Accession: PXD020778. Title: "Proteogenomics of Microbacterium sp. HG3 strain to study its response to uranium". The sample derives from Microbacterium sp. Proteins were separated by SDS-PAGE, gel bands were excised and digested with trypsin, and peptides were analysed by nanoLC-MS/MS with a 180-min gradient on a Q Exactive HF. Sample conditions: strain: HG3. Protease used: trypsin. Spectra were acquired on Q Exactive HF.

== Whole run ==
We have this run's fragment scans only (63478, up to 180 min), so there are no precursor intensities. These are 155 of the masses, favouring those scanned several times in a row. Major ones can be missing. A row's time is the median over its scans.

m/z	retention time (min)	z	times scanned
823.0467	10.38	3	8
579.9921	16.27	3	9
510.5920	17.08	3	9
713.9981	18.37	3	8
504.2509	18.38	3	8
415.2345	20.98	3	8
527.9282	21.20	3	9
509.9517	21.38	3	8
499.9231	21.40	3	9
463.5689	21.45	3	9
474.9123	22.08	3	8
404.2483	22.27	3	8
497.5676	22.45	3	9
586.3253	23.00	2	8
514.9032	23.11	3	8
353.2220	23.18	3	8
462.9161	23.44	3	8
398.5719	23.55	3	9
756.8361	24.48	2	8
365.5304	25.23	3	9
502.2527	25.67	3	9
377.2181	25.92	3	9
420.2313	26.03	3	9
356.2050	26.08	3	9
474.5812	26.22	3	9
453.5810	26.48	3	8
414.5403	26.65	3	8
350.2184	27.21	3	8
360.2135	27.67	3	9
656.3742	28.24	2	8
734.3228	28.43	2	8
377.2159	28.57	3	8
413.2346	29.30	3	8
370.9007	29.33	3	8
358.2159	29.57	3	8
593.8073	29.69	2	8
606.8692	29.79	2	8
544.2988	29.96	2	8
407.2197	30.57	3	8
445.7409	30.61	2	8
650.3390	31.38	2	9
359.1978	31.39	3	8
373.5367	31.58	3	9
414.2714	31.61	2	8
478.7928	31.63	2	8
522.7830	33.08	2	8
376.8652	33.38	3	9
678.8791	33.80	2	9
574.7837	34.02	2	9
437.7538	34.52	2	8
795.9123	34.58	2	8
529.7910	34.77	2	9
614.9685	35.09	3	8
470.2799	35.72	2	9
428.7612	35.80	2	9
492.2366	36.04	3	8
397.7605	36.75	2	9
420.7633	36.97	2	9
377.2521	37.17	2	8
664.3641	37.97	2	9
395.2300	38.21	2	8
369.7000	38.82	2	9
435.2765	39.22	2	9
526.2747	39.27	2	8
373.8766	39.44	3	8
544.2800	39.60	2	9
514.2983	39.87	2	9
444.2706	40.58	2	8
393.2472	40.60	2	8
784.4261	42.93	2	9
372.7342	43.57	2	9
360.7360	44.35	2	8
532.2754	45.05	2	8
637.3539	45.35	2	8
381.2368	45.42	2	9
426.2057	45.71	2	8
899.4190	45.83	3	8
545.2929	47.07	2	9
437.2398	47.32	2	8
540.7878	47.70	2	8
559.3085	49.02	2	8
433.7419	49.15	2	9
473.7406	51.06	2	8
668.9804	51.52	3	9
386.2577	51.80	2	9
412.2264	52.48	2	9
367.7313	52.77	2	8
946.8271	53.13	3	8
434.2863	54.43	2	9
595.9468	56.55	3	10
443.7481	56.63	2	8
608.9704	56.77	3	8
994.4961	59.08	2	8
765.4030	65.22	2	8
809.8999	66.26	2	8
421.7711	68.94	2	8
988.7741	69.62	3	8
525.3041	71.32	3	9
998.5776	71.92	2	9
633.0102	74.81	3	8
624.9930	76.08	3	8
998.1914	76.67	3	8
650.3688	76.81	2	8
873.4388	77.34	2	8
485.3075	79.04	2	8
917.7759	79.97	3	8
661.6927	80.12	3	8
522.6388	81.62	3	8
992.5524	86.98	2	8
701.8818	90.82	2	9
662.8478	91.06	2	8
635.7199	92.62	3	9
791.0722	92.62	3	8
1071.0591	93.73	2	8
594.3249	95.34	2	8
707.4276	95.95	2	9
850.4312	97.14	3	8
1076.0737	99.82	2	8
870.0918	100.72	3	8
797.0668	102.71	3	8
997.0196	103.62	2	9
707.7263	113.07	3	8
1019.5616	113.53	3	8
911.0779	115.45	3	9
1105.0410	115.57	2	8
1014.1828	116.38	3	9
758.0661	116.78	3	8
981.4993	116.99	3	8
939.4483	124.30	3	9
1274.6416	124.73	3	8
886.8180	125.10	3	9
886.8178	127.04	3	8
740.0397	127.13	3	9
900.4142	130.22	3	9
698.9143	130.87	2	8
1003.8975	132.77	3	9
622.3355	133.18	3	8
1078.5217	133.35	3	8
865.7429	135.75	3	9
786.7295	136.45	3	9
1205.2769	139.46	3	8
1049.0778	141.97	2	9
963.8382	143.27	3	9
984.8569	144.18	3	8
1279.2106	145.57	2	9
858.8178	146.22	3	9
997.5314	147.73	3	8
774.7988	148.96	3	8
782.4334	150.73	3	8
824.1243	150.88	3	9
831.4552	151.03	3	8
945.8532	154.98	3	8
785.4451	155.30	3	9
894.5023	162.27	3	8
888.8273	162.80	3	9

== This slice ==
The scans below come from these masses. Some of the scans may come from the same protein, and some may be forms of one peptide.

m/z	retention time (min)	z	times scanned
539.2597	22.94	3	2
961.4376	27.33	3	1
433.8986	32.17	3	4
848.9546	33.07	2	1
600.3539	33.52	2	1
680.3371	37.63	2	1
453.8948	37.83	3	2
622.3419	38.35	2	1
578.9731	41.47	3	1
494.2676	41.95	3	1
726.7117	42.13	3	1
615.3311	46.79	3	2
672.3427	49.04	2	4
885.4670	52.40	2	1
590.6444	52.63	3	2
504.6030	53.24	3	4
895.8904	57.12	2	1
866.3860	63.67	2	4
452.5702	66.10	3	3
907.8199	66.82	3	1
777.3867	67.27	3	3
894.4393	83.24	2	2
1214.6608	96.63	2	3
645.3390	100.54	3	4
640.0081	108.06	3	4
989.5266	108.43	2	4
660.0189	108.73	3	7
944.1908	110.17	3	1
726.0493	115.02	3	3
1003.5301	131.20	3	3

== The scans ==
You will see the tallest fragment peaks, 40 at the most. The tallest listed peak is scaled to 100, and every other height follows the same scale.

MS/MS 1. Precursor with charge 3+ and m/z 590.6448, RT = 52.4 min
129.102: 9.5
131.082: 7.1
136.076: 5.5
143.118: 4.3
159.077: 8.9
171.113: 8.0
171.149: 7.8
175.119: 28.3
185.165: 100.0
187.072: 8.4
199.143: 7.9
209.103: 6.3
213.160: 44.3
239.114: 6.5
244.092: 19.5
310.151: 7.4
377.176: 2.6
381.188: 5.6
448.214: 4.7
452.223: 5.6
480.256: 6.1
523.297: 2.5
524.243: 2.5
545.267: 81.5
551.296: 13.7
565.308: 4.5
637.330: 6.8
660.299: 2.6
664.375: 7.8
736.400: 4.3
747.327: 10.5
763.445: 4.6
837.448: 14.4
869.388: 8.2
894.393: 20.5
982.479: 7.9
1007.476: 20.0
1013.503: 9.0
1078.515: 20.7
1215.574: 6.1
Labelled peaks:
175.119: y1 +R
377.176: y3 +SD
448.214: y4 +A
545.267: y5 +P
660.299: y6 +D
747.327: y7 +S
894.393: y8 +F
1007.476: y9 +I
1078.515: y10 +A
1215.574: y11 +H
213.160: b2 +VI
763.445: b8
185.165: a2
131.082: internal AS-CO
143.118: internal VA-CO
159.077: internal AS
171.113: internal VA
209.103: internal HA
239.114: internal TH
310.151: internal ATH
381.188: internal AATH
Rank 1: VIVAATHAIFSDPASDR
Estimated confidence: 99%
Competing matches: none

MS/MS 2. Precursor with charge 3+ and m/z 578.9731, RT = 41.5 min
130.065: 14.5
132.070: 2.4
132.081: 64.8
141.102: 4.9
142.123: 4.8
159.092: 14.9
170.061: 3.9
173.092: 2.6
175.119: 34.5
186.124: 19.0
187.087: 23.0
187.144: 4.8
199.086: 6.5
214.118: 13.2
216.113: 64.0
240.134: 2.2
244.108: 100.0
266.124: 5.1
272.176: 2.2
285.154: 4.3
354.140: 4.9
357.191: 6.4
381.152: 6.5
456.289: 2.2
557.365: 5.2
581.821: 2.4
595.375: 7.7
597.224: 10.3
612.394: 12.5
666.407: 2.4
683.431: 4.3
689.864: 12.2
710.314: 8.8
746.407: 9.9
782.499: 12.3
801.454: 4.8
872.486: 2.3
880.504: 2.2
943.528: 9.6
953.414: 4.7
Labelled peaks:
175.119: y1 +R
612.394: y5
683.431: y6 +A
782.499: y7 +V
581.821: y10++ +HQD
689.864: y12++ +SE
746.407: y13++ +L
244.108: b2 +GW
357.191: b3 +L
953.414: b8
666.407: y6-NH3
880.504: y8-NH3
216.113: a2
240.134: internal APA
266.124: internal HQ
354.140: internal SEH
381.152: internal HQD
159.092: imm W
Rank 1: GWLSEHQDVAPALRR
Estimated confidence: 99%
Competing matches: none

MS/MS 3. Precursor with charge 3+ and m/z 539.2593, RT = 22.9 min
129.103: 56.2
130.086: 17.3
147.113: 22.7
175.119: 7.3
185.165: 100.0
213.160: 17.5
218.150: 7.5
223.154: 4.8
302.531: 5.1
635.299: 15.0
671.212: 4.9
Labelled peaks:
175.119: y1 +R
129.103: b2++ +KK
Rank 1: KKDYDEEALFDSR
Estimated confidence: 55%
Competing matches: none

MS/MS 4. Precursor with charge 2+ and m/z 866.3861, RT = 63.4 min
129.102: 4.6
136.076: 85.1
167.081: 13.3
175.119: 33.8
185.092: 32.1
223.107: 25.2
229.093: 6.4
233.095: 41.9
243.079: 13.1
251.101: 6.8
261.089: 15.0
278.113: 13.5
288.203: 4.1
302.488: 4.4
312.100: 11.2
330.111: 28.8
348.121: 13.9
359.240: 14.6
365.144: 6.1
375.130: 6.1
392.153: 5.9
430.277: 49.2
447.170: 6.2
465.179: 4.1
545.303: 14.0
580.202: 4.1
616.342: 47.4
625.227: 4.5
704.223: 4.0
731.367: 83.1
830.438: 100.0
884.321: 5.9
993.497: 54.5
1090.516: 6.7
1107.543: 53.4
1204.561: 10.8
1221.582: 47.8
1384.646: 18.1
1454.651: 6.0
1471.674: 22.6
Labelled peaks:
175.119: y1 +R
288.203: y2 +L
359.240: y3 +A
430.277: y4 +A
545.303: y5 +D
616.342: y6 +A
731.367: y7 +D
830.438: y8 +V
993.497: y9 +Y
1107.543: y10 +N
1221.582: y11 +N
1384.646: y12 +Y
1471.674: y13 +S
261.089: b2 +EM
348.121: b3 +S
625.227: b5 +YN
1090.516: y10-NH3
1204.561: y11-NH3
1454.651: y13-NH3
243.079: b2-H2O
330.111: b3-H2O
884.321: b7-H2O
233.095: a2
223.107: internal SY-CO
229.093: internal NN
251.101: internal SY
278.113: internal YN
365.144: internal SYN
392.153: internal YNN
136.076: imm Y
Rank 1: EMSYNNYVDADAALR
Estimated confidence: 99%
Competing matches: none
Source protein: Bifunctional phosphoribosylaminoimidazolecarboxamide formyltransferase/IMP cyclohydrolase (purH, A0ACD4B8Z2, Microbacterium maritypicum)

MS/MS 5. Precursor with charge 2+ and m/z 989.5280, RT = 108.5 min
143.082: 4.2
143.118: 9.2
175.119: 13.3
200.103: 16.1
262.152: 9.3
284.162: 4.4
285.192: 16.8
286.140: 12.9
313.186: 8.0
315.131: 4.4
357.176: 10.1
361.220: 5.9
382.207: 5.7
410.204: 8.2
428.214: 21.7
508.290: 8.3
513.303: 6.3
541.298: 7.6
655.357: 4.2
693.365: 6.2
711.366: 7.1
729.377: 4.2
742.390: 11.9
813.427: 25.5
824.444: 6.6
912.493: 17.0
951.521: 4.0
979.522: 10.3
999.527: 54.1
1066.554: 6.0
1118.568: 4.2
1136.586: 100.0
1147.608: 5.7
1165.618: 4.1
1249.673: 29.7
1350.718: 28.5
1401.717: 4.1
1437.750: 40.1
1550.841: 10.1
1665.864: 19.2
Labelled peaks:
175.119: y1 +R
262.152: y2 +S
361.220: y3 +V
508.290: y4 +F
655.357: y5 +F
742.390: y6 +S
813.427: y7 +A
912.493: y8 +V
999.527: y9 +S
1136.586: y10 +H
1249.673: y11 +I
1350.718: y12 +T
1437.750: y13 +S
1550.841: y14 +L
1665.864: y15 +D
143.082: b2 +AA
200.103: b3 +G
313.186: b4 +I
428.214: b5 +D
541.298: b6 +L
729.377: b8 +ST
979.522: b10 +IH
1066.554: b11 +S
1165.618: b12 +V
1118.568: y10-H2O
410.204: b5-H2O
711.366: b8-H2O
1147.608: b12-H2O
285.192: a4
513.303: a6
951.521: a10
286.140: internal GID
357.176: internal AGID
Rank 1: AAGIDLSTIHSVASFFVSR
Estimated confidence: 99%
Competing matches: none
Source protein: Transaldolase (tal, A0ACD4BAX5, Microbacterium maritypicum)

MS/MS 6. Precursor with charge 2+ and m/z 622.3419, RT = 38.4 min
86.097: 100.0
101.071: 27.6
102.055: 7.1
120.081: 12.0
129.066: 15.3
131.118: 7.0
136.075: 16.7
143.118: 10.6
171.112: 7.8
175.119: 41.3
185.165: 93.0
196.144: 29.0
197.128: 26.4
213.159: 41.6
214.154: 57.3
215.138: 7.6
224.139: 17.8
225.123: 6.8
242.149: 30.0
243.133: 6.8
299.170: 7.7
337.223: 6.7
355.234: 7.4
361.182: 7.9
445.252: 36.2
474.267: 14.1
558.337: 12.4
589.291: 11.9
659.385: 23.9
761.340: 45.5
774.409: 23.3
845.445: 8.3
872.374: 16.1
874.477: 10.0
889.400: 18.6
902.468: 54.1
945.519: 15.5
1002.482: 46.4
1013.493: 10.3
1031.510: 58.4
Labelled peaks:
175.119: y1 +R
445.252: y5
558.337: y6 +I
659.385: y7 +T
774.409: y8 +D
845.445: y9 +A
902.468: y10 +G
1031.510: y11 +E
213.159: b2 +VL
1013.493: y11-H2O
185.165: a2
101.071: internal GA-CO
129.066: internal GA
143.118: internal IG-CO
171.112: internal IG
197.128: internal TI-H2O
215.138: internal TI
225.123: internal LE-H2O
243.133: internal LE
86.097: imm L/I
102.055: imm E
Rank 1: VLEGADTIGGGVR
Estimated confidence: 90%
Competing matches: none
Source protein: NAD(P)/FAD-dependent oxidoreductase (NMQ05_05430, A0ACD4B9I0, Microbacterium maritypicum)

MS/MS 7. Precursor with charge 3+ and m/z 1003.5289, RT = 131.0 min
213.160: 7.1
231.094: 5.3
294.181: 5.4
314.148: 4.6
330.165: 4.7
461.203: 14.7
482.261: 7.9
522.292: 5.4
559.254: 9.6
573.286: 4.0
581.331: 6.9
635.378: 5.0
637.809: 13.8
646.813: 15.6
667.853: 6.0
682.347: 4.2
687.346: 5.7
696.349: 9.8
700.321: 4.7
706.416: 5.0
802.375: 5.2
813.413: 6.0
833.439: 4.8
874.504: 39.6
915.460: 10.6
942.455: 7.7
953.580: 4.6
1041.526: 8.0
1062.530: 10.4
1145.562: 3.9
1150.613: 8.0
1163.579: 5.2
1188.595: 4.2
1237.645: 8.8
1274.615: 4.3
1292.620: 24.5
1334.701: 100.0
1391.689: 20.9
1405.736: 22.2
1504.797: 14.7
Labelled peaks:
294.181: y2 +FK
522.292: y4 +EV
635.378: y5 +L
706.416: y6 +A
874.504: y8 +PA
1150.613: y10 +FE
1237.645: y11 +S
1334.701: y12 +P
667.853: y12++
1405.736: y13 +A
559.254: b5
687.346: b6 +K
802.375: b7 +D
915.460: b8 +I
1062.530: b9 +F
1163.579: b10 +T
1292.620: b11 +E
646.813: b11++
1391.689: b12 +V
696.349: b12++
1145.562: b10-H2O
573.286: b10-H2O++
1274.615: b11-H2O
637.809: b11-H2O++
1504.797: parent++
213.160: internal VI
330.165: internal TEV
461.203: internal PSFE
482.261: internal PAALE
581.331: internal PAALEV
Rank 1: MAENLKDIFTEVIVAPSFEPAALEVFK
Estimated confidence: 99%
Competing matches: none
Source protein: Bifunctional phosphoribosylaminoimidazolecarboxamide formyltransferase/IMP cyclohydrolase (purH, A0ACD4B8Z2, Microbacterium maritypicum)

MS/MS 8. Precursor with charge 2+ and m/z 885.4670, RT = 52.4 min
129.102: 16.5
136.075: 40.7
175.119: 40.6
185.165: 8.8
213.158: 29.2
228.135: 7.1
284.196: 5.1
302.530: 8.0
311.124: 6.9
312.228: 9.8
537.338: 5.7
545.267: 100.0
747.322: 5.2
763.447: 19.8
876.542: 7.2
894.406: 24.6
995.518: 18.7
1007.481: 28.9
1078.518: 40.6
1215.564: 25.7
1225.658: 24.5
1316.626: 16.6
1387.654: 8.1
The same neutral mass as scan 1, in a different charge state and at about the same time. Shared peaks include scan 1's b8, y1, y5, y7, y8, y9, y10 and y11.
Labelled peaks:
175.119: y1 +R
545.267: y5
747.322: y7 +SD
894.406: y8 +F
1007.481: y9 +I
1078.518: y10 +A
1215.564: y11 +H
1316.626: y12 +T
1387.654: y13 +A
213.158: b2 +VI
312.228: b3 +V
763.447: b8
876.542: b9 +I
1225.658: b12 +FSD
537.338: b6-H2O
185.165: a2
284.196: internal IVA
Rank 1: VIVAATHAIFSDPASDR
Estimated confidence: 99%
Competing matches: none

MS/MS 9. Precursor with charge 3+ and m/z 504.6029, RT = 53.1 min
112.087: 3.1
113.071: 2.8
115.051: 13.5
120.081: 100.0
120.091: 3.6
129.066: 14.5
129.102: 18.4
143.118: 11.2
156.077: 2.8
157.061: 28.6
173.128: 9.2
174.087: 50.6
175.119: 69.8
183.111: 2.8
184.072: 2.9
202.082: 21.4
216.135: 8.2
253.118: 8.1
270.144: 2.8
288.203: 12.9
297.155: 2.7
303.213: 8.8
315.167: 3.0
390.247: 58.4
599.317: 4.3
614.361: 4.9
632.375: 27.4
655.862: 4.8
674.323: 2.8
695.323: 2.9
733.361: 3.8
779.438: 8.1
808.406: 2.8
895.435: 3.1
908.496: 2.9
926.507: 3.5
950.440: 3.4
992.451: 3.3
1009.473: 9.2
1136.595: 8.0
Labelled peaks:
175.119: y1 +R
303.213: y2 +K
390.247: y3 +S
632.375: y5 +EI
779.438: y6 +F
926.507: y7 +F
599.317: y9++ +DR
655.862: y10++ +L
202.082: b2 +NS
315.167: b3 +L
733.361: b6 +DRF
1009.473: b8 +FE
614.361: y5-H2O
908.496: y7-H2O
184.072: b2-H2O
297.155: b3-H2O
992.451: b8-NH3
174.087: a2
216.135: internal SK
112.087: imm R-NH3
120.081: imm F
Rank 1: NSLDRFFEISKR
Estimated confidence: 99%
Competing matches: none
Source protein: NCS2 family permease (NMQ05_05490, A0ACD4B9J7, Microbacterium maritypicum)

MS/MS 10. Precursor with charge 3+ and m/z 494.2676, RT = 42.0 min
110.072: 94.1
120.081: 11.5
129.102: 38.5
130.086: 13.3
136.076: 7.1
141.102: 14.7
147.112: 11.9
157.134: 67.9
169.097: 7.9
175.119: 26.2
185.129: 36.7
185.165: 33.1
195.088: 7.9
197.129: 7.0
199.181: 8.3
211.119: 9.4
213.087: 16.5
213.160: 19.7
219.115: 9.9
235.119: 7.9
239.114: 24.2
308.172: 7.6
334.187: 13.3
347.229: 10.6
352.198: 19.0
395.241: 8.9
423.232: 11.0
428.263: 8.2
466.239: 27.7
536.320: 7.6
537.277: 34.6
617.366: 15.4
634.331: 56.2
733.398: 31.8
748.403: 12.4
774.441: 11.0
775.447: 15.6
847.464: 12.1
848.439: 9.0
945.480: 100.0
Labelled peaks:
175.119: y1 +R
466.239: y4 +GYA
537.277: y5 +A
634.331: y6 +P
733.398: y7 +V
848.439: y8 +D
945.480: y9 +P
185.129: b2 +LA
536.320: b5 +LTH
748.403: b7 +PD
847.464: b8 +V
157.134: a2
141.102: internal PA-CO
169.097: internal PA
197.129: internal VP
211.119: internal TH-CO
213.087: internal PD
235.119: internal HP
239.114: internal TH
334.187: internal LTH-H2O
352.198: internal LTH
423.232: internal ALTH
110.072: imm H
136.076: imm Y
Rank 1: LALTHPDVPAGYAR
Estimated confidence: 99%
Competing matches: none
Source protein: NAD(P)/FAD-dependent oxidoreductase (NMQ05_05430, A0ACD4B9I0, Microbacterium maritypicum)

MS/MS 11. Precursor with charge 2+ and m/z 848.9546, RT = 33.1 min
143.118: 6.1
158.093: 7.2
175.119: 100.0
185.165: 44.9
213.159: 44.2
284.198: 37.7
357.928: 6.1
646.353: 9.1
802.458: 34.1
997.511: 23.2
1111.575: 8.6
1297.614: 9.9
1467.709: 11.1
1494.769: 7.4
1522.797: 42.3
Labelled peaks:
175.119: y1 +R
646.353: y6
802.458: y7 +R
213.159: b2 +VI
284.198: b3 +A
1522.797: b15
158.093: y1-NH3
997.511: y9-NH3
1297.614: y12-NH3
1467.709: y14-NH3
185.165: a2
Rank 1: VIAVDANPDRGTLAER
Estimated confidence: 90%
Competing matches: none
Source protein: CobQ/CobB/MinD/ParA nucleotide binding domain-containing protein (MLI01_11030, A0A4Y4B396, Microbacterium maritypicum)

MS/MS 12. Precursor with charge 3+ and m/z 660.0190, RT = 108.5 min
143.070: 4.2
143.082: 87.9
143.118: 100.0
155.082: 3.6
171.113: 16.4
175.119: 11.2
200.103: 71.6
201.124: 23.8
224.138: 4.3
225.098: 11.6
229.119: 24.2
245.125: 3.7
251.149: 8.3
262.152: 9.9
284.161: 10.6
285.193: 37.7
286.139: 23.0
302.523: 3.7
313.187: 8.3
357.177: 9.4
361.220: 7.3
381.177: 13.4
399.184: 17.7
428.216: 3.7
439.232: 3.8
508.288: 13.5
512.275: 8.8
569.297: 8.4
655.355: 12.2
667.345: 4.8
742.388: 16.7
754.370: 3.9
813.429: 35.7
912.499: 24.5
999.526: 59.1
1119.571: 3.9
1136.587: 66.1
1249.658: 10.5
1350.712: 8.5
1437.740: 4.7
The same neutral mass as scan 5, at another charge and at about the same time. Shared peaks include scan 5's y6, y7, y8, y9, y10, y11, y12 and y13.
Labelled peaks:
175.119: y1 +R
262.152: y2 +S
361.220: y3 +V
508.288: y4 +F
655.355: y5 +F
742.388: y6 +S
813.429: y7 +A
912.499: y8 +V
999.526: y9 +S
1136.587: y10 +H
1249.658: y11 +I
1350.712: y12 +T
1437.740: y13 +S
143.082: b2 +AA
200.103: b3 +G
313.187: b4 +I
428.216: b5 +D
245.125: y2-NH3
1119.571: y10-NH3
667.345: y12-NH3++
285.193: a4
143.118: internal GI-CO
171.113: internal GI
201.124: internal LS
225.098: internal HS
229.119: internal ID
251.149: internal IH
286.139: internal GID
357.177: internal AGID
439.232: internal STIH
Rank 1: AAGIDLSTIHSVASFFVSR
Estimated confidence: 99%
Competing matches: none
Source protein: Transaldolase (tal, A0ACD4BAX5, Microbacterium maritypicum)

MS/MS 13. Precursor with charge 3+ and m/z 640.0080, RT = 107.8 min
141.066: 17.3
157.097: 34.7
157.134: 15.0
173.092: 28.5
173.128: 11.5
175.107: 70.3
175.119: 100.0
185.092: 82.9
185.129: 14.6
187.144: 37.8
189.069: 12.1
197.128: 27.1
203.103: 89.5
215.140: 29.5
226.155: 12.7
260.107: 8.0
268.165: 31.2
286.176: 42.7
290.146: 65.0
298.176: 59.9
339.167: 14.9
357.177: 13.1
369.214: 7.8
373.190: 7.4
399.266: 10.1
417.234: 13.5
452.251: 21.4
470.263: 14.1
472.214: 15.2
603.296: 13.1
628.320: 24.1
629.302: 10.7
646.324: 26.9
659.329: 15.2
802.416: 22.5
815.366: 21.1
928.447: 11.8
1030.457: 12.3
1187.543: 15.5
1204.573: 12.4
Labelled peaks:
175.119: y1 +R
290.146: y2 +D
646.324: y5 +ARE
1204.573: y11
659.329: y12++ +L
203.103: b2 +TT
417.234: b4 +IT
628.320: y5-H2O
629.302: y5-NH3
815.366: y7-NH3
928.447: y8-NH3
1187.543: y11-NH3
185.092: b2-H2O
298.176: b3-H2O
470.263: b5-H2O
175.107: a2
157.134: internal AL-CO
173.092: internal TA
185.129: internal AL
187.144: internal TI-CO
189.069: internal GM
197.128: internal TI-H2O
215.140: internal TI
260.107: internal GMA
268.165: internal ITA-H2O
286.176: internal ITA
373.190: internal LGMA
472.214: internal DARE
Rank 1: TTITALLGMALADAREDR
Estimated confidence: 90%
Competing matches: none
Source protein: CobQ/CobB/MinD/ParA nucleotide binding domain-containing protein (MLI01_11030, A0A4Y4B396, Microbacterium maritypicum)

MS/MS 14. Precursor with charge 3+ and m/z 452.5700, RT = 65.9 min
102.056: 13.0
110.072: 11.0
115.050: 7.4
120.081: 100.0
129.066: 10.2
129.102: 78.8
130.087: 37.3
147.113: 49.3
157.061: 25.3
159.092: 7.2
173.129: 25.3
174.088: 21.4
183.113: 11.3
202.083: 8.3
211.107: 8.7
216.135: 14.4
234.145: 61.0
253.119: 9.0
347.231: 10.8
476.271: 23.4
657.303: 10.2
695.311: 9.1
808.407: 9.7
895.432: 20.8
Against scan 9, this peptide measures about 156.10 Da lighter. Shared peaks include that scan's b2. Shifted by that mass: scan 9's y2 to 147.113 (y1 here), y3 to 234.145 (y2 here), y5 to 476.271 (y4 here).
Labelled peaks:
147.113: y1 +K
234.145: y2 +S
347.231: y3 +I
476.271: y4 +E
202.083: b2 +NS
129.102: y1-H2O
130.087: y1-NH3
216.135: y2-H2O
174.088: a2
102.056: imm E
120.081: imm F
Rank 1: NSLDRFFEISK
Estimated confidence: 99%
Competing matches: none
Source protein: NCS2 family permease (NMQ05_05490, A0ACD4B9J7, Microbacterium maritypicum)

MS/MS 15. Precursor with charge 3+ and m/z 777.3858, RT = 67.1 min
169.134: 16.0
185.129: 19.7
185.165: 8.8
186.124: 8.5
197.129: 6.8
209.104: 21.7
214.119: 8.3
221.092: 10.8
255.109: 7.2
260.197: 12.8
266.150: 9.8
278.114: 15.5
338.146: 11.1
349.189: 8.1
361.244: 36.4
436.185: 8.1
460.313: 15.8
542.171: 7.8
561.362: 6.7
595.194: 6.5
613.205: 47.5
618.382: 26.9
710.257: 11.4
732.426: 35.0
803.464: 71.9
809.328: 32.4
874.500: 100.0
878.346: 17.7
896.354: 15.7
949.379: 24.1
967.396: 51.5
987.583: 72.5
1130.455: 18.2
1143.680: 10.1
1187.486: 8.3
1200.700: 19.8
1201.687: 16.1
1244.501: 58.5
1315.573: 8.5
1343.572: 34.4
Labelled peaks:
260.197: y2 +LK
361.244: y3 +T
460.313: y4 +V
561.362: y5 +T
618.382: y6 +G
732.426: y7 +N
803.464: y8 +A
874.500: y9 +A
987.583: y10 +I
1143.680: y12 +GV
1200.700: y13 +G
209.104: b2 +AH
338.146: b3 +E
613.205: b5 +C[Carbamidomethyl]D
710.257: b6 +P
809.328: b7 +V
896.354: b8 +S
967.396: b9 +A
1130.455: b10 +Y
1187.486: b11 +G
1244.501: b12 +G
1343.572: b13 +V
595.194: b5-H2O
878.346: b8-H2O
949.379: b9-H2O
1315.573: a13
169.134: internal PV-CO
185.129: internal IA
197.129: internal PV
214.119: internal GGV
221.092: internal YG
278.114: internal YGG
542.171: internal HEC[Carbamidomethyl]D
Rank 1: AHEC[Carbamidomethyl]DPVSAYGGVIAANGTVTLK
Estimated confidence: 99%
Competing matches: none
Source protein: Bifunctional phosphoribosylaminoimidazolecarboxamide formyltransferase/IMP cyclohydrolase (purH, A0ACD4B8Z2, Microbacterium maritypicum)

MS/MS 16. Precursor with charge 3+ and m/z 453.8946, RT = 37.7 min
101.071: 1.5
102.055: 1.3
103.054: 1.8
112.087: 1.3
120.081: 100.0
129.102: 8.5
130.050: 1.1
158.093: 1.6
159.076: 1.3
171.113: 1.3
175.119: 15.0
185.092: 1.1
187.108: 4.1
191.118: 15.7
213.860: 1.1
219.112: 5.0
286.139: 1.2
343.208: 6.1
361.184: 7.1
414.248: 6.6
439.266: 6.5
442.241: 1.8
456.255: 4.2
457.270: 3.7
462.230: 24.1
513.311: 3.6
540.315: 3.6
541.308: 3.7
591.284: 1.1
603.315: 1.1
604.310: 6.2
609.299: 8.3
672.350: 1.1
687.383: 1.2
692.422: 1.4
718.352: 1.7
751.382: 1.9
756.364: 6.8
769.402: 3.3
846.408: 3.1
Labelled peaks:
175.119: y1 +R
361.184: y3 +GE
462.230: y4 +T
609.299: y5 +F
756.364: y6 +F
457.270: b5
604.310: b6 +M[Oxidation]
751.382: b7 +F
158.093: y1-NH3
591.284: y5-H2O
120.081: b3-H2O++
439.266: b5-H2O
540.315: b6-CH4SO
687.383: b7-CH4SO
159.076: internal TG
102.055: imm E
112.087: imm R-NH3
Rank 1: KAGVTM[Oxidation]FFTGER
Estimated confidence: 99%
Competing matches: none
Source protein: Bifunctional phosphoribosylaminoimidazolecarboxamide formyltransferase/IMP cyclohydrolase (purH, A0ACD4B8Z2, Microbacterium maritypicum)
Likely interfering peptide: RGLEFDQVAPAR, 3+, precursor 453.58. Ions: y3 343.208, y4 414.248, b4 456.255, y5 513.311, b6 718.352, b7 846.408

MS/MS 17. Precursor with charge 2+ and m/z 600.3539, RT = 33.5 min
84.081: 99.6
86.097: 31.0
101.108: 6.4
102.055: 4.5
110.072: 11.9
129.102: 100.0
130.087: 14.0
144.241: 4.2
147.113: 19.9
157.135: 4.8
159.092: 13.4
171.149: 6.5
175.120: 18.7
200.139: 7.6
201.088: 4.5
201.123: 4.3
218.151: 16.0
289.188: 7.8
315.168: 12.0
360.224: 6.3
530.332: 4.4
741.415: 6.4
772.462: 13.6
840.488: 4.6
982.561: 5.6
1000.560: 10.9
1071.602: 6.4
Labelled peaks:
147.113: y1 +K
218.151: y2 +A
289.188: y3 +A
360.224: y4 +A
530.332: y6 +AV
772.462: y8 +EL
1000.560: y10 +DI
1071.602: y11 +A
200.139: b2 +KA
315.168: b3 +D
741.415: b7
840.488: b8 +V
982.561: b10 +AA
129.102: y1-H2O
130.087: y1-NH3
201.123: y2-NH3
101.108: a1
84.081: imm K-NH3
86.097: imm L/I
102.055: imm E
Rank 1: KADIELAVAAAK
Estimated confidence: 99%
Competing matches: none

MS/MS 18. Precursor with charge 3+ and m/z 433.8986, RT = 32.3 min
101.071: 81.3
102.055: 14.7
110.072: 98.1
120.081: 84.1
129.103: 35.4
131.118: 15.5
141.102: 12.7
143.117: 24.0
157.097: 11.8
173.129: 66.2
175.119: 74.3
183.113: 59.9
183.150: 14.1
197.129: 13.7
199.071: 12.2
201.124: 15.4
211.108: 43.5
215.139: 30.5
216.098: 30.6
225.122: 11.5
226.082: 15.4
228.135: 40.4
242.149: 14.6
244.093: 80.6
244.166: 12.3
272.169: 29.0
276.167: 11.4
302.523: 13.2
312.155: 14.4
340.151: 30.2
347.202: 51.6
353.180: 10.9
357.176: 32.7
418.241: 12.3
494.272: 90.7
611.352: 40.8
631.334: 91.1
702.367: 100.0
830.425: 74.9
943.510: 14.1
Labelled peaks:
175.119: y1 +R
276.167: y2 +T
347.202: y3 +A
494.272: y4 +F
631.334: y5 +H
702.367: y6 +A
830.425: y7 +Q
943.510: y8 +L
228.135: b2 +LN
357.176: b3 +E
211.108: b2-NH3
340.151: b3-NH3
216.098: internal NE-CO
226.082: internal NE-H2O
242.149: internal LQ
244.093: internal NE
101.071: imm Q
102.055: imm E
110.072: imm H
120.081: imm F
Rank 1: LNELQAHFATR
Estimated confidence: 99%
Competing matches: none
Source protein: CobQ/CobB/MinD/ParA nucleotide binding domain-containing protein (MLI01_11030, A0A4Y4B396, Microbacterium maritypicum)

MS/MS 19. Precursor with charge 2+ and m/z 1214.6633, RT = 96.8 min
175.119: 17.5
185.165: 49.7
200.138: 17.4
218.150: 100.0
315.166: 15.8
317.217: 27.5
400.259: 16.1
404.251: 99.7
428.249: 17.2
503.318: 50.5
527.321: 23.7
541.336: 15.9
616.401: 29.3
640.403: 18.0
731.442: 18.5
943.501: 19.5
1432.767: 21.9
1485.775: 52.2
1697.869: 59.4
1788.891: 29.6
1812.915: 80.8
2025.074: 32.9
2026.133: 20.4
Labelled peaks:
218.150: y2 +AK
317.217: y3 +V
404.251: y4 +S
503.318: y5 +V
616.401: y6 +I
731.442: y7 +D
943.501: y9 +PD
1432.767: y13
1788.891: y16 +LQD
527.321: b6
640.403: b7 +L
1697.869: b16
1812.915: b17 +D
2025.074: b19 +IV
200.138: y2-H2O
185.165: a2
315.166: internal SGGL
Rank 1: LVSGGLLLQDADRFPDDIVSVAK
Estimated confidence: 90%
Competing matches: none
Source protein: Bifunctional phosphoribosylaminoimidazolecarboxamide formyltransferase/IMP cyclohydrolase (purH, A0ACD4B8Z2, Microbacterium maritypicum)

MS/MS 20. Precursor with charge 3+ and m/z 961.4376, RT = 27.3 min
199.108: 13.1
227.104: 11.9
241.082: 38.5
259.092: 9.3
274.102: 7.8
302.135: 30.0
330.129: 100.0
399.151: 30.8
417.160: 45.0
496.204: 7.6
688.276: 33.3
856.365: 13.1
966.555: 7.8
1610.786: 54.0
Labelled peaks:
966.555: y8
1610.786: y14
259.092: b2 +[Acetyl]-TD
330.129: b3 +A
417.160: b4 +S
241.082: b2-H2O
399.151: b4-H2O
496.204: b5-H2O
302.135: a3
199.108: internal PE-CO
227.104: internal PE
274.102: internal DAS
Rank 1: [Acetyl]-TDASPAPESASTDPSTDEDVHEQKAVR
Estimated confidence: 60%
Competing matches: none

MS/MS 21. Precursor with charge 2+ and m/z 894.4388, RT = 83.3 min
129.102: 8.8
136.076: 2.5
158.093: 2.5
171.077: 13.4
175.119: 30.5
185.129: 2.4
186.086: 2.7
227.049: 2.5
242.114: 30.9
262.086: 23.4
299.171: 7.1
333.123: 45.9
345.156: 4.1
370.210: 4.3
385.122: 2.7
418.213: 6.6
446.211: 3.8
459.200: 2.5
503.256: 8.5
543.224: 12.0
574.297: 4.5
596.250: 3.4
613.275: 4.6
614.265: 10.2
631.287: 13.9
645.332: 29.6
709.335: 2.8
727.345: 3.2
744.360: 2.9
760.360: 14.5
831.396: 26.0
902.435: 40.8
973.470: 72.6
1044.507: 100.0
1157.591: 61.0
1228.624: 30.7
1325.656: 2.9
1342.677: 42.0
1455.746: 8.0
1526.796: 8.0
Labelled peaks:
175.119: y1 +R
503.256: y5
574.297: y6 +A
645.332: y7 +A
760.360: y8 +D
831.396: y9 +A
902.435: y10 +A
973.470: y11 +A
1044.507: y12 +A
1157.591: y13 +L
1228.624: y14 +A
1342.677: y15 +N
1455.746: y16 +L
1526.796: y17 +A
262.086: b2 +TC[Carbamidomethyl]
333.123: b3 +A
446.211: b4 +L
631.287: b6 +NA
158.093: y1-NH3
1325.656: y15-NH3
543.224: b5-NH3
613.275: b6-H2O
614.265: b6-NH3
727.345: b7-NH3
418.213: a4
185.129: internal AL
186.086: internal NA
299.171: internal ALN
345.156: internal C[Carbamidomethyl]AL
370.210: internal ALNA
459.200: internal C[Carbamidomethyl]ALN
Rank 1: TC[Carbamidomethyl]ALNALAAAADAAGGVDR
Estimated confidence: 99%
Competing matches: none
Source protein: RidA family protein (PWF71_13050, A0AAJ5V9X6, Microbacterium maritypicum)

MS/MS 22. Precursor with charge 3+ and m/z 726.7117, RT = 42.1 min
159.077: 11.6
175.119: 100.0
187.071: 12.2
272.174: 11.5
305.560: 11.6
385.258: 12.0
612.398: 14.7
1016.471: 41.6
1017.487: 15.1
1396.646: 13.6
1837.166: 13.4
Compared with scan 2, the neutral mass is about 443.22 Da heavier. Shared peaks include scan 2's y1 and y5. Shifted by that mass: scan 2's b8 to 1396.646 (b12 here).
Labelled peaks:
175.119: y1 +R
612.398: y5
187.071: b2 +DA
1016.471: b9
1396.646: b12 +HQD
159.077: a2
Rank 1: DATRGWLSEHQDVAPALRR
Estimated confidence: 90%
Competing matches: none

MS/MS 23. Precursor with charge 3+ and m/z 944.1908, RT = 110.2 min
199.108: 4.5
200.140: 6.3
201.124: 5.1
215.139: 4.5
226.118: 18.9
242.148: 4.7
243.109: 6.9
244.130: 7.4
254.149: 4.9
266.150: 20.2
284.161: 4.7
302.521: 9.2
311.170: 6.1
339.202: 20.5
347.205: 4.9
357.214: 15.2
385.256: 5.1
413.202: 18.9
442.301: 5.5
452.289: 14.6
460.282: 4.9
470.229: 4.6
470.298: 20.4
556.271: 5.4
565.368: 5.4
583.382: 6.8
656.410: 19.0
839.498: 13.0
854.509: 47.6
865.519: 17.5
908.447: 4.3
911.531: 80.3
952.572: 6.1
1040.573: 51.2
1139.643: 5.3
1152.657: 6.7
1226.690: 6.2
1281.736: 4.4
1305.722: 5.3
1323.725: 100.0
Labelled peaks:
347.205: y3 +TAR
656.410: y6 +PVL
854.509: y8 +PT
911.531: y9 +G
1040.573: y10 +E
1139.643: y11 +V
1323.725: y13 +PS
244.130: b3 +AAT
357.214: b4 +L
470.298: b5 +L
583.382: b6 +L
839.498: b8 +QQ
1152.657: b11 +IEA
1305.722: y13-H2O
226.118: b3-H2O
339.202: b4-H2O
452.289: b5-H2O
565.368: b6-H2O
442.301: a5
199.108: internal PT
215.139: internal TL
242.148: internal LQ
243.109: internal GAN
266.150: internal PSV-H2O
284.161: internal PSV
413.202: internal PSVE
Rank 1: AATLLLQQIEAGANLPSVEGPTPVLTAR
Estimated confidence: 99%
Competing matches: none

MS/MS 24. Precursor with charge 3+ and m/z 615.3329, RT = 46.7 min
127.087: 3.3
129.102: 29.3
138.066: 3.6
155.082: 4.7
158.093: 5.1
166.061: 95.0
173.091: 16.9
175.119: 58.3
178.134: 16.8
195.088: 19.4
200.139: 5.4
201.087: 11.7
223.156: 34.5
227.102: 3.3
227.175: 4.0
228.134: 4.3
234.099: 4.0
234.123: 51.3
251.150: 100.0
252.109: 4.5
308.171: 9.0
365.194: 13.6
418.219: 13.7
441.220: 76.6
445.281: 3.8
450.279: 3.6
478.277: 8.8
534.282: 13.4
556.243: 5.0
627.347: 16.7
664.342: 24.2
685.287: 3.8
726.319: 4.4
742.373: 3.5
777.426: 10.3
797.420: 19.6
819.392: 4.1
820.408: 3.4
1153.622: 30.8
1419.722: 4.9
Labelled peaks:
175.119: y1 +R
441.220: y3 +HE
556.243: y4 +D
685.287: y5 +E
534.282: y8++ +LRL
797.420: y14++
251.150: b2 +IH
308.171: b3 +G
365.194: b4 +G
478.277: b5 +L
777.426: b8 +LAD
158.093: y1-NH3
223.156: a2
450.279: a5
195.088: internal HG
227.175: internal LL
228.134: internal GGL
252.109: internal HGG
Rank 1: IHGGLLADLRLEDHER
Estimated confidence: 99%
Competing matches: none
Source protein: Bifunctional phosphoribosylaminoimidazolecarboxamide formyltransferase/IMP cyclohydrolase (purH, A0ACD4B8Z2, Microbacterium maritypicum)

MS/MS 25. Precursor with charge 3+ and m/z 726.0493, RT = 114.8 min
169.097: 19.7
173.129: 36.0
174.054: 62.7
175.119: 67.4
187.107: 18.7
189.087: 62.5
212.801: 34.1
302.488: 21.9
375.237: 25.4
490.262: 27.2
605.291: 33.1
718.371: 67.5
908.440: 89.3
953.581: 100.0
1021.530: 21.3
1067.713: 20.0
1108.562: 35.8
Labelled peaks:
175.119: y1 +R
375.237: y3 +LS
490.262: y4 +D
605.291: y5 +D
718.371: y6 +L
908.440: y7 +W[Trp->Kynurenin]
1021.530: y8 +I
1108.562: y9 +S
189.087: b2 +ST
169.097: internal VS-H2O
187.107: internal VS
Rank 1: STPTAQLAAAGVSIW[Trp->Kynurenin]LDDLSR
Estimated confidence: 40%
Competing matches: none
Source protein: Transaldolase (tal, A0ACD4BAX5, Microbacterium maritypicum), if the peptide is right

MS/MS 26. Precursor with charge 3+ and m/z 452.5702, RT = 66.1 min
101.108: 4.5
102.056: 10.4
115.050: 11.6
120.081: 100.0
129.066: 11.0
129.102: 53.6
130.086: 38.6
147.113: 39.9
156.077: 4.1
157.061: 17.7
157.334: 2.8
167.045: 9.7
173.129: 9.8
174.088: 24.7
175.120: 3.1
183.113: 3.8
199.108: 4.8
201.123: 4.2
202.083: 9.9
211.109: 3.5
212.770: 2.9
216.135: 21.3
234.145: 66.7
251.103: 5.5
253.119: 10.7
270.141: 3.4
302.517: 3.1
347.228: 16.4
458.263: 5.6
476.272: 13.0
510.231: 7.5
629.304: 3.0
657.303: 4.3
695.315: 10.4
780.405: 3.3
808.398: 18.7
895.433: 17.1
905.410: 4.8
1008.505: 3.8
The same precursor as scan 14 and at about the same time. Recurring here: that scan's b2, y1, y2, y3 and y4.
Labelled peaks:
147.113: y1 +K
234.145: y2 +S
347.228: y3 +I
476.272: y4 +E
202.083: b2 +NS
129.102: y1-H2O
130.086: y1-NH3
216.135: y2-H2O
458.263: y4-H2O
174.088: a2
173.129: internal SL-CO
183.113: internal SL-H2O
201.123: internal SL
101.108: imm K
102.056: imm E
120.081: imm F
Rank 1: NSLDRFFEISK
Estimated confidence: 99%
Competing matches: none
Source protein: NCS2 family permease (NMQ05_05490, A0ACD4B9J7, Microbacterium maritypicum)

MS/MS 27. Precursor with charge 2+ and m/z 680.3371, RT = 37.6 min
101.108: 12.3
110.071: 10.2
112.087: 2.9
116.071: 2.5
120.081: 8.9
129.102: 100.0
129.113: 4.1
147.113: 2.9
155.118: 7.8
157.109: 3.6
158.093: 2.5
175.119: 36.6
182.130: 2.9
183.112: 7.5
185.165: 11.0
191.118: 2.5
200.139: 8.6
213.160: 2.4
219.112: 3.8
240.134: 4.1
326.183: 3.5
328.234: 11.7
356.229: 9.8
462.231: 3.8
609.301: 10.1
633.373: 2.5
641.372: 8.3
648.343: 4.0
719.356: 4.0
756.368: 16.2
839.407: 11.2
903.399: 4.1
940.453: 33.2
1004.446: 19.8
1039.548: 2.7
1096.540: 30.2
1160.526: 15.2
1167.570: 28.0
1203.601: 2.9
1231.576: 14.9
Same neutral mass as scan 16, in a different charge state and at about the same time. The peaks in common include scan 16's y1, y4, y5 and y6.
Labelled peaks:
175.119: y1 +R
462.231: y4 +TGE
609.301: y5 +F
756.368: y6 +F
903.399: y7 +M[Oxidation]
1004.446: y8 +T
1231.576: y11 +AGV
200.139: b2 +KA
356.229: b4 +GV
157.109: y1-H2O
158.093: y1-NH3
839.407: y7-CH4SO
940.453: y8-CH4SO
1096.540: y10-CH4SO
1167.570: y11-CH4SO
182.130: b2-H2O
183.112: b2-NH3
240.134: b3-NH3
101.108: a1
328.234: a4
648.343: parent-CH4SO++
112.087: imm R-NH3
120.081: imm F
129.113: imm R
Rank 1: KAGVTM[Oxidation]FFTGER
Estimated confidence: 99%
Competing matches: none
Source protein: Bifunctional phosphoribosylaminoimidazolecarboxamide formyltransferase/IMP cyclohydrolase (purH, A0ACD4B8Z2, Microbacterium maritypicum)

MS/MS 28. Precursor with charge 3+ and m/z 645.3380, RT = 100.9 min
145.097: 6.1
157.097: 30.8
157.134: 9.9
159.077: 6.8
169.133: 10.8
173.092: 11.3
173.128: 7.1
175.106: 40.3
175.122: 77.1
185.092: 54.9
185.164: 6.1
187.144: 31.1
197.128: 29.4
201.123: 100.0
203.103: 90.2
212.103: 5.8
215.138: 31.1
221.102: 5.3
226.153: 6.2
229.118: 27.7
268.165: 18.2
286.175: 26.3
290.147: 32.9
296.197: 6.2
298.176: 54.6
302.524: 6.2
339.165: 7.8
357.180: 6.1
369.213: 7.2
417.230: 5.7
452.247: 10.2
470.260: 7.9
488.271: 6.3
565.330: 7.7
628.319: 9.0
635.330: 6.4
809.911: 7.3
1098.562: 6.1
Against scan 13, this peptide measures about 15.99 Da heavier. Recurring here: that scan's b2, b4, y1 and y2.
Labelled peaks:
175.122: y1 +R
290.147: y2 +D
809.911: y15++
203.103: b2 +TT
417.230: b4 +IT
488.271: b5 +A
628.319: y5-H2O
185.092: b2-H2O
298.176: b3-H2O
470.260: b5-H2O
175.106: a2
145.097: internal TA-CO
173.092: internal TA
187.144: internal TI-CO
197.128: internal TI-H2O
215.138: internal TI
268.165: internal ITA-H2O
286.175: internal ITA
Rank 1: TTITALLGM[Oxidation]ALADAREDR
Estimated confidence: 90%
Competing matches: none
Source protein: CobQ/CobB/MinD/ParA nucleotide binding domain-containing protein (MLI01_11030, A0A4Y4B396, Microbacterium maritypicum)

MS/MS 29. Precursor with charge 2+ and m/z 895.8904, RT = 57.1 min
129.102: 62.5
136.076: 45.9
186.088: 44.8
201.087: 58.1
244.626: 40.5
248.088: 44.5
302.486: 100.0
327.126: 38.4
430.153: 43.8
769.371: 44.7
Labelled peaks:
248.088: y2 +ND
201.087: b2 +AE
430.153: b4 +ND
Rank 1: AENDTQPIDTLDTQND selected as M+1
Estimated confidence: 55%
Competing matches: none

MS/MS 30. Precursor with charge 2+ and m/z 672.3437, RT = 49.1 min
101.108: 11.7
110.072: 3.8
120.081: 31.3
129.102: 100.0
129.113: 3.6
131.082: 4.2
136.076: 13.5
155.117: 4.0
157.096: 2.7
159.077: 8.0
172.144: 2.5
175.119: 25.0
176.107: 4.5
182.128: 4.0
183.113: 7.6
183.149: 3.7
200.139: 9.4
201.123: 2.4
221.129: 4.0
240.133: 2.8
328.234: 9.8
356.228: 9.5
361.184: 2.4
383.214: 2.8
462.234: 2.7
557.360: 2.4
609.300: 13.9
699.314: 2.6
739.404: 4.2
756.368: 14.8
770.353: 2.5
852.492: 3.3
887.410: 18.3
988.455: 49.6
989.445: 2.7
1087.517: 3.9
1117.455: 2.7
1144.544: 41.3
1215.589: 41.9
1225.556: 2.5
Compared with scan 27, the neutral mass is about 15.99 Da lighter. Shared peaks include scan 27's b2, b4, y1, y4, y5 and y6. Shifted by that mass: that scan's y7 to 887.410, y8 to 988.455, y11 to 1215.589.
Labelled peaks:
175.119: y1 +R
361.184: y3 +GE
462.234: y4 +T
609.300: y5 +F
756.368: y6 +F
887.410: y7 +M
988.455: y8 +T
1087.517: y9 +V
1144.544: y10 +G
1215.589: y11 +A
200.139: b2 +KA
356.228: b4 +GV
182.128: b2-H2O
183.113: b2-NH3
240.133: b3-NH3
101.108: a1
172.144: a2
328.234: a4
129.102: internal GV-CO
131.082: internal TG-CO
157.096: internal GV
159.077: internal TG
201.123: internal VT
120.081: imm F
129.113: imm R
Rank 1: KAGVTMFFTGER
Estimated confidence: 99%
Competing matches: none
Source protein: Bifunctional phosphoribosylaminoimidazolecarboxamide formyltransferase/IMP cyclohydrolase (purH, A0ACD4B8Z2, Microbacterium maritypicum)

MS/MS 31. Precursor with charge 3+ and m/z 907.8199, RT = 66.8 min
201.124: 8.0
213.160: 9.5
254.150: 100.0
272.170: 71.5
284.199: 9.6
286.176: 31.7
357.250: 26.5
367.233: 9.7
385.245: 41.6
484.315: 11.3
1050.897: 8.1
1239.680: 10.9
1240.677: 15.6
Labelled peaks:
272.170: y2 +PR
1239.680: y11
201.124: b2 +VT
385.245: b4 +AL
484.315: b5 +V
254.150: b3-H2O
367.233: b4-H2O
357.250: a4
213.160: internal LV
284.199: internal ALV
286.176: internal TAL
1240.677: y11 isotope
Rank 1: VTALVAANDPATGAIDLPGSVQTREPR selected as M+2
Estimated confidence: 55%
Competing matches: none

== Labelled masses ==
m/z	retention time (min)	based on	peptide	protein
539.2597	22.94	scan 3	KKDYDEEALFDSR (uncertain)	-
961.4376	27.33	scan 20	[Acetyl]-TDASPAPESASTDPSTDEDVHEQKAVR (uncertain)	-
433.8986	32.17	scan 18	LNELQAHFATR	CobQ/CobB/MinD/ParA nucleotide binding domain-containing protein (A0A4Y4B396)
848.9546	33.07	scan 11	VIAVDANPDRGTLAER	CobQ/CobB/MinD/ParA nucleotide binding domain-containing protein (A0A4Y4B396)
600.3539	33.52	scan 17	KADIELAVAAAK	-
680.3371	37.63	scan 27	KAGVTM[Oxidation]FFTGER	purH
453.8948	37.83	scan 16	KAGVTM[Oxidation]FFTGER	purH
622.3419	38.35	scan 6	VLEGADTIGGGVR	NAD(P)/FAD-dependent oxidoreductase (A0ACD4B9I0)
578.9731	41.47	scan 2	GWLSEHQDVAPALRR	-
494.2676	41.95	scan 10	LALTHPDVPAGYAR	NAD(P)/FAD-dependent oxidoreductase (A0ACD4B9I0)
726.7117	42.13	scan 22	DATRGWLSEHQDVAPALRR	-
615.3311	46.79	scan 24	IHGGLLADLRLEDHER	purH
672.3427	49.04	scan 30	KAGVTMFFTGER	purH
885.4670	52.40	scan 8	VIVAATHAIFSDPASDR	-
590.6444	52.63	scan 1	VIVAATHAIFSDPASDR	-
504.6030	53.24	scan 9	NSLDRFFEISKR	NCS2 family permease (A0ACD4B9J7)
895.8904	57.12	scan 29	AENDTQPIDTLDTQND selected as M+1 (uncertain)	-
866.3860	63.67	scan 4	EMSYNNYVDADAALR	purH
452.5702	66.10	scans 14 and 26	NSLDRFFEISK	NCS2 family permease (A0ACD4B9J7)
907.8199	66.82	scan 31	VTALVAANDPATGAIDLPGSVQTREPR selected as M+2 (uncertain)	-
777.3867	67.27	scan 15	AHEC[Carbamidomethyl]DPVSAYGGVIAANGTVTLK	purH
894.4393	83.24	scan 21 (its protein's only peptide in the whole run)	TC[Carbamidomethyl]ALNALAAAADAAGGVDR	RidA family protein (A0AAJ5V9X6) (rests on one peptide)
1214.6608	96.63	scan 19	LVSGGLLLQDADRFPDDIVSVAK	purH
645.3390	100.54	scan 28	TTITALLGM[Oxidation]ALADAREDR	CobQ/CobB/MinD/ParA nucleotide binding domain-containing protein (A0A4Y4B396)
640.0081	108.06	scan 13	TTITALLGMALADAREDR	CobQ/CobB/MinD/ParA nucleotide binding domain-containing protein (A0A4Y4B396)
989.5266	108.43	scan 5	AAGIDLSTIHSVASFFVSR	tal
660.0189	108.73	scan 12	AAGIDLSTIHSVASFFVSR	tal
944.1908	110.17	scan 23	AATLLLQQIEAGANLPSVEGPTPVLTAR	-
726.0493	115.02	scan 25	STPTAQLAAAGVSIW[Trp->Kynurenin]LDDLSR (only a guess)	tal, if the peptide is right
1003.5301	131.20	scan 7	MAENLKDIFTEVIVAPSFEPAALEVFK	purH

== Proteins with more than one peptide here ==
- Scans 4, 7, 15, 16, 19, 24, 27 and 30: 6 peptides of Bifunctional phosphoribosylaminoimidazolecarboxamide formyltransferase/IMP cyclohydrolase (purH, A0ACD4B8Z2, Microbacterium maritypicum). These scans cover residues 87-102, 261-275, 314-363, 386-408 and 520-531 of its 535 residues.
- Scans 6 and 10: 2 peptides of NAD(P)/FAD-dependent oxidoreductase (NMQ05_05430, A0ACD4B9I0, Microbacterium maritypicum). These scans cover residues 29-41 and 264-277 of its 483 residues.
- Scans 9, 14 and 26: 2 peptides of NCS2 family permease (NMQ05_05490, A0ACD4B9J7, Microbacterium maritypicum). These scans cover residues 15-26 of its 491 residues.
- Scans 11, 13, 18 and 28: 3 peptides of CobQ/CobB/MinD/ParA nucleotide binding domain-containing protein (MLI01_11030, A0A4Y4B396, Microbacterium maritypicum). These scans cover residues 333-366 and 509-519 of its 567 residues.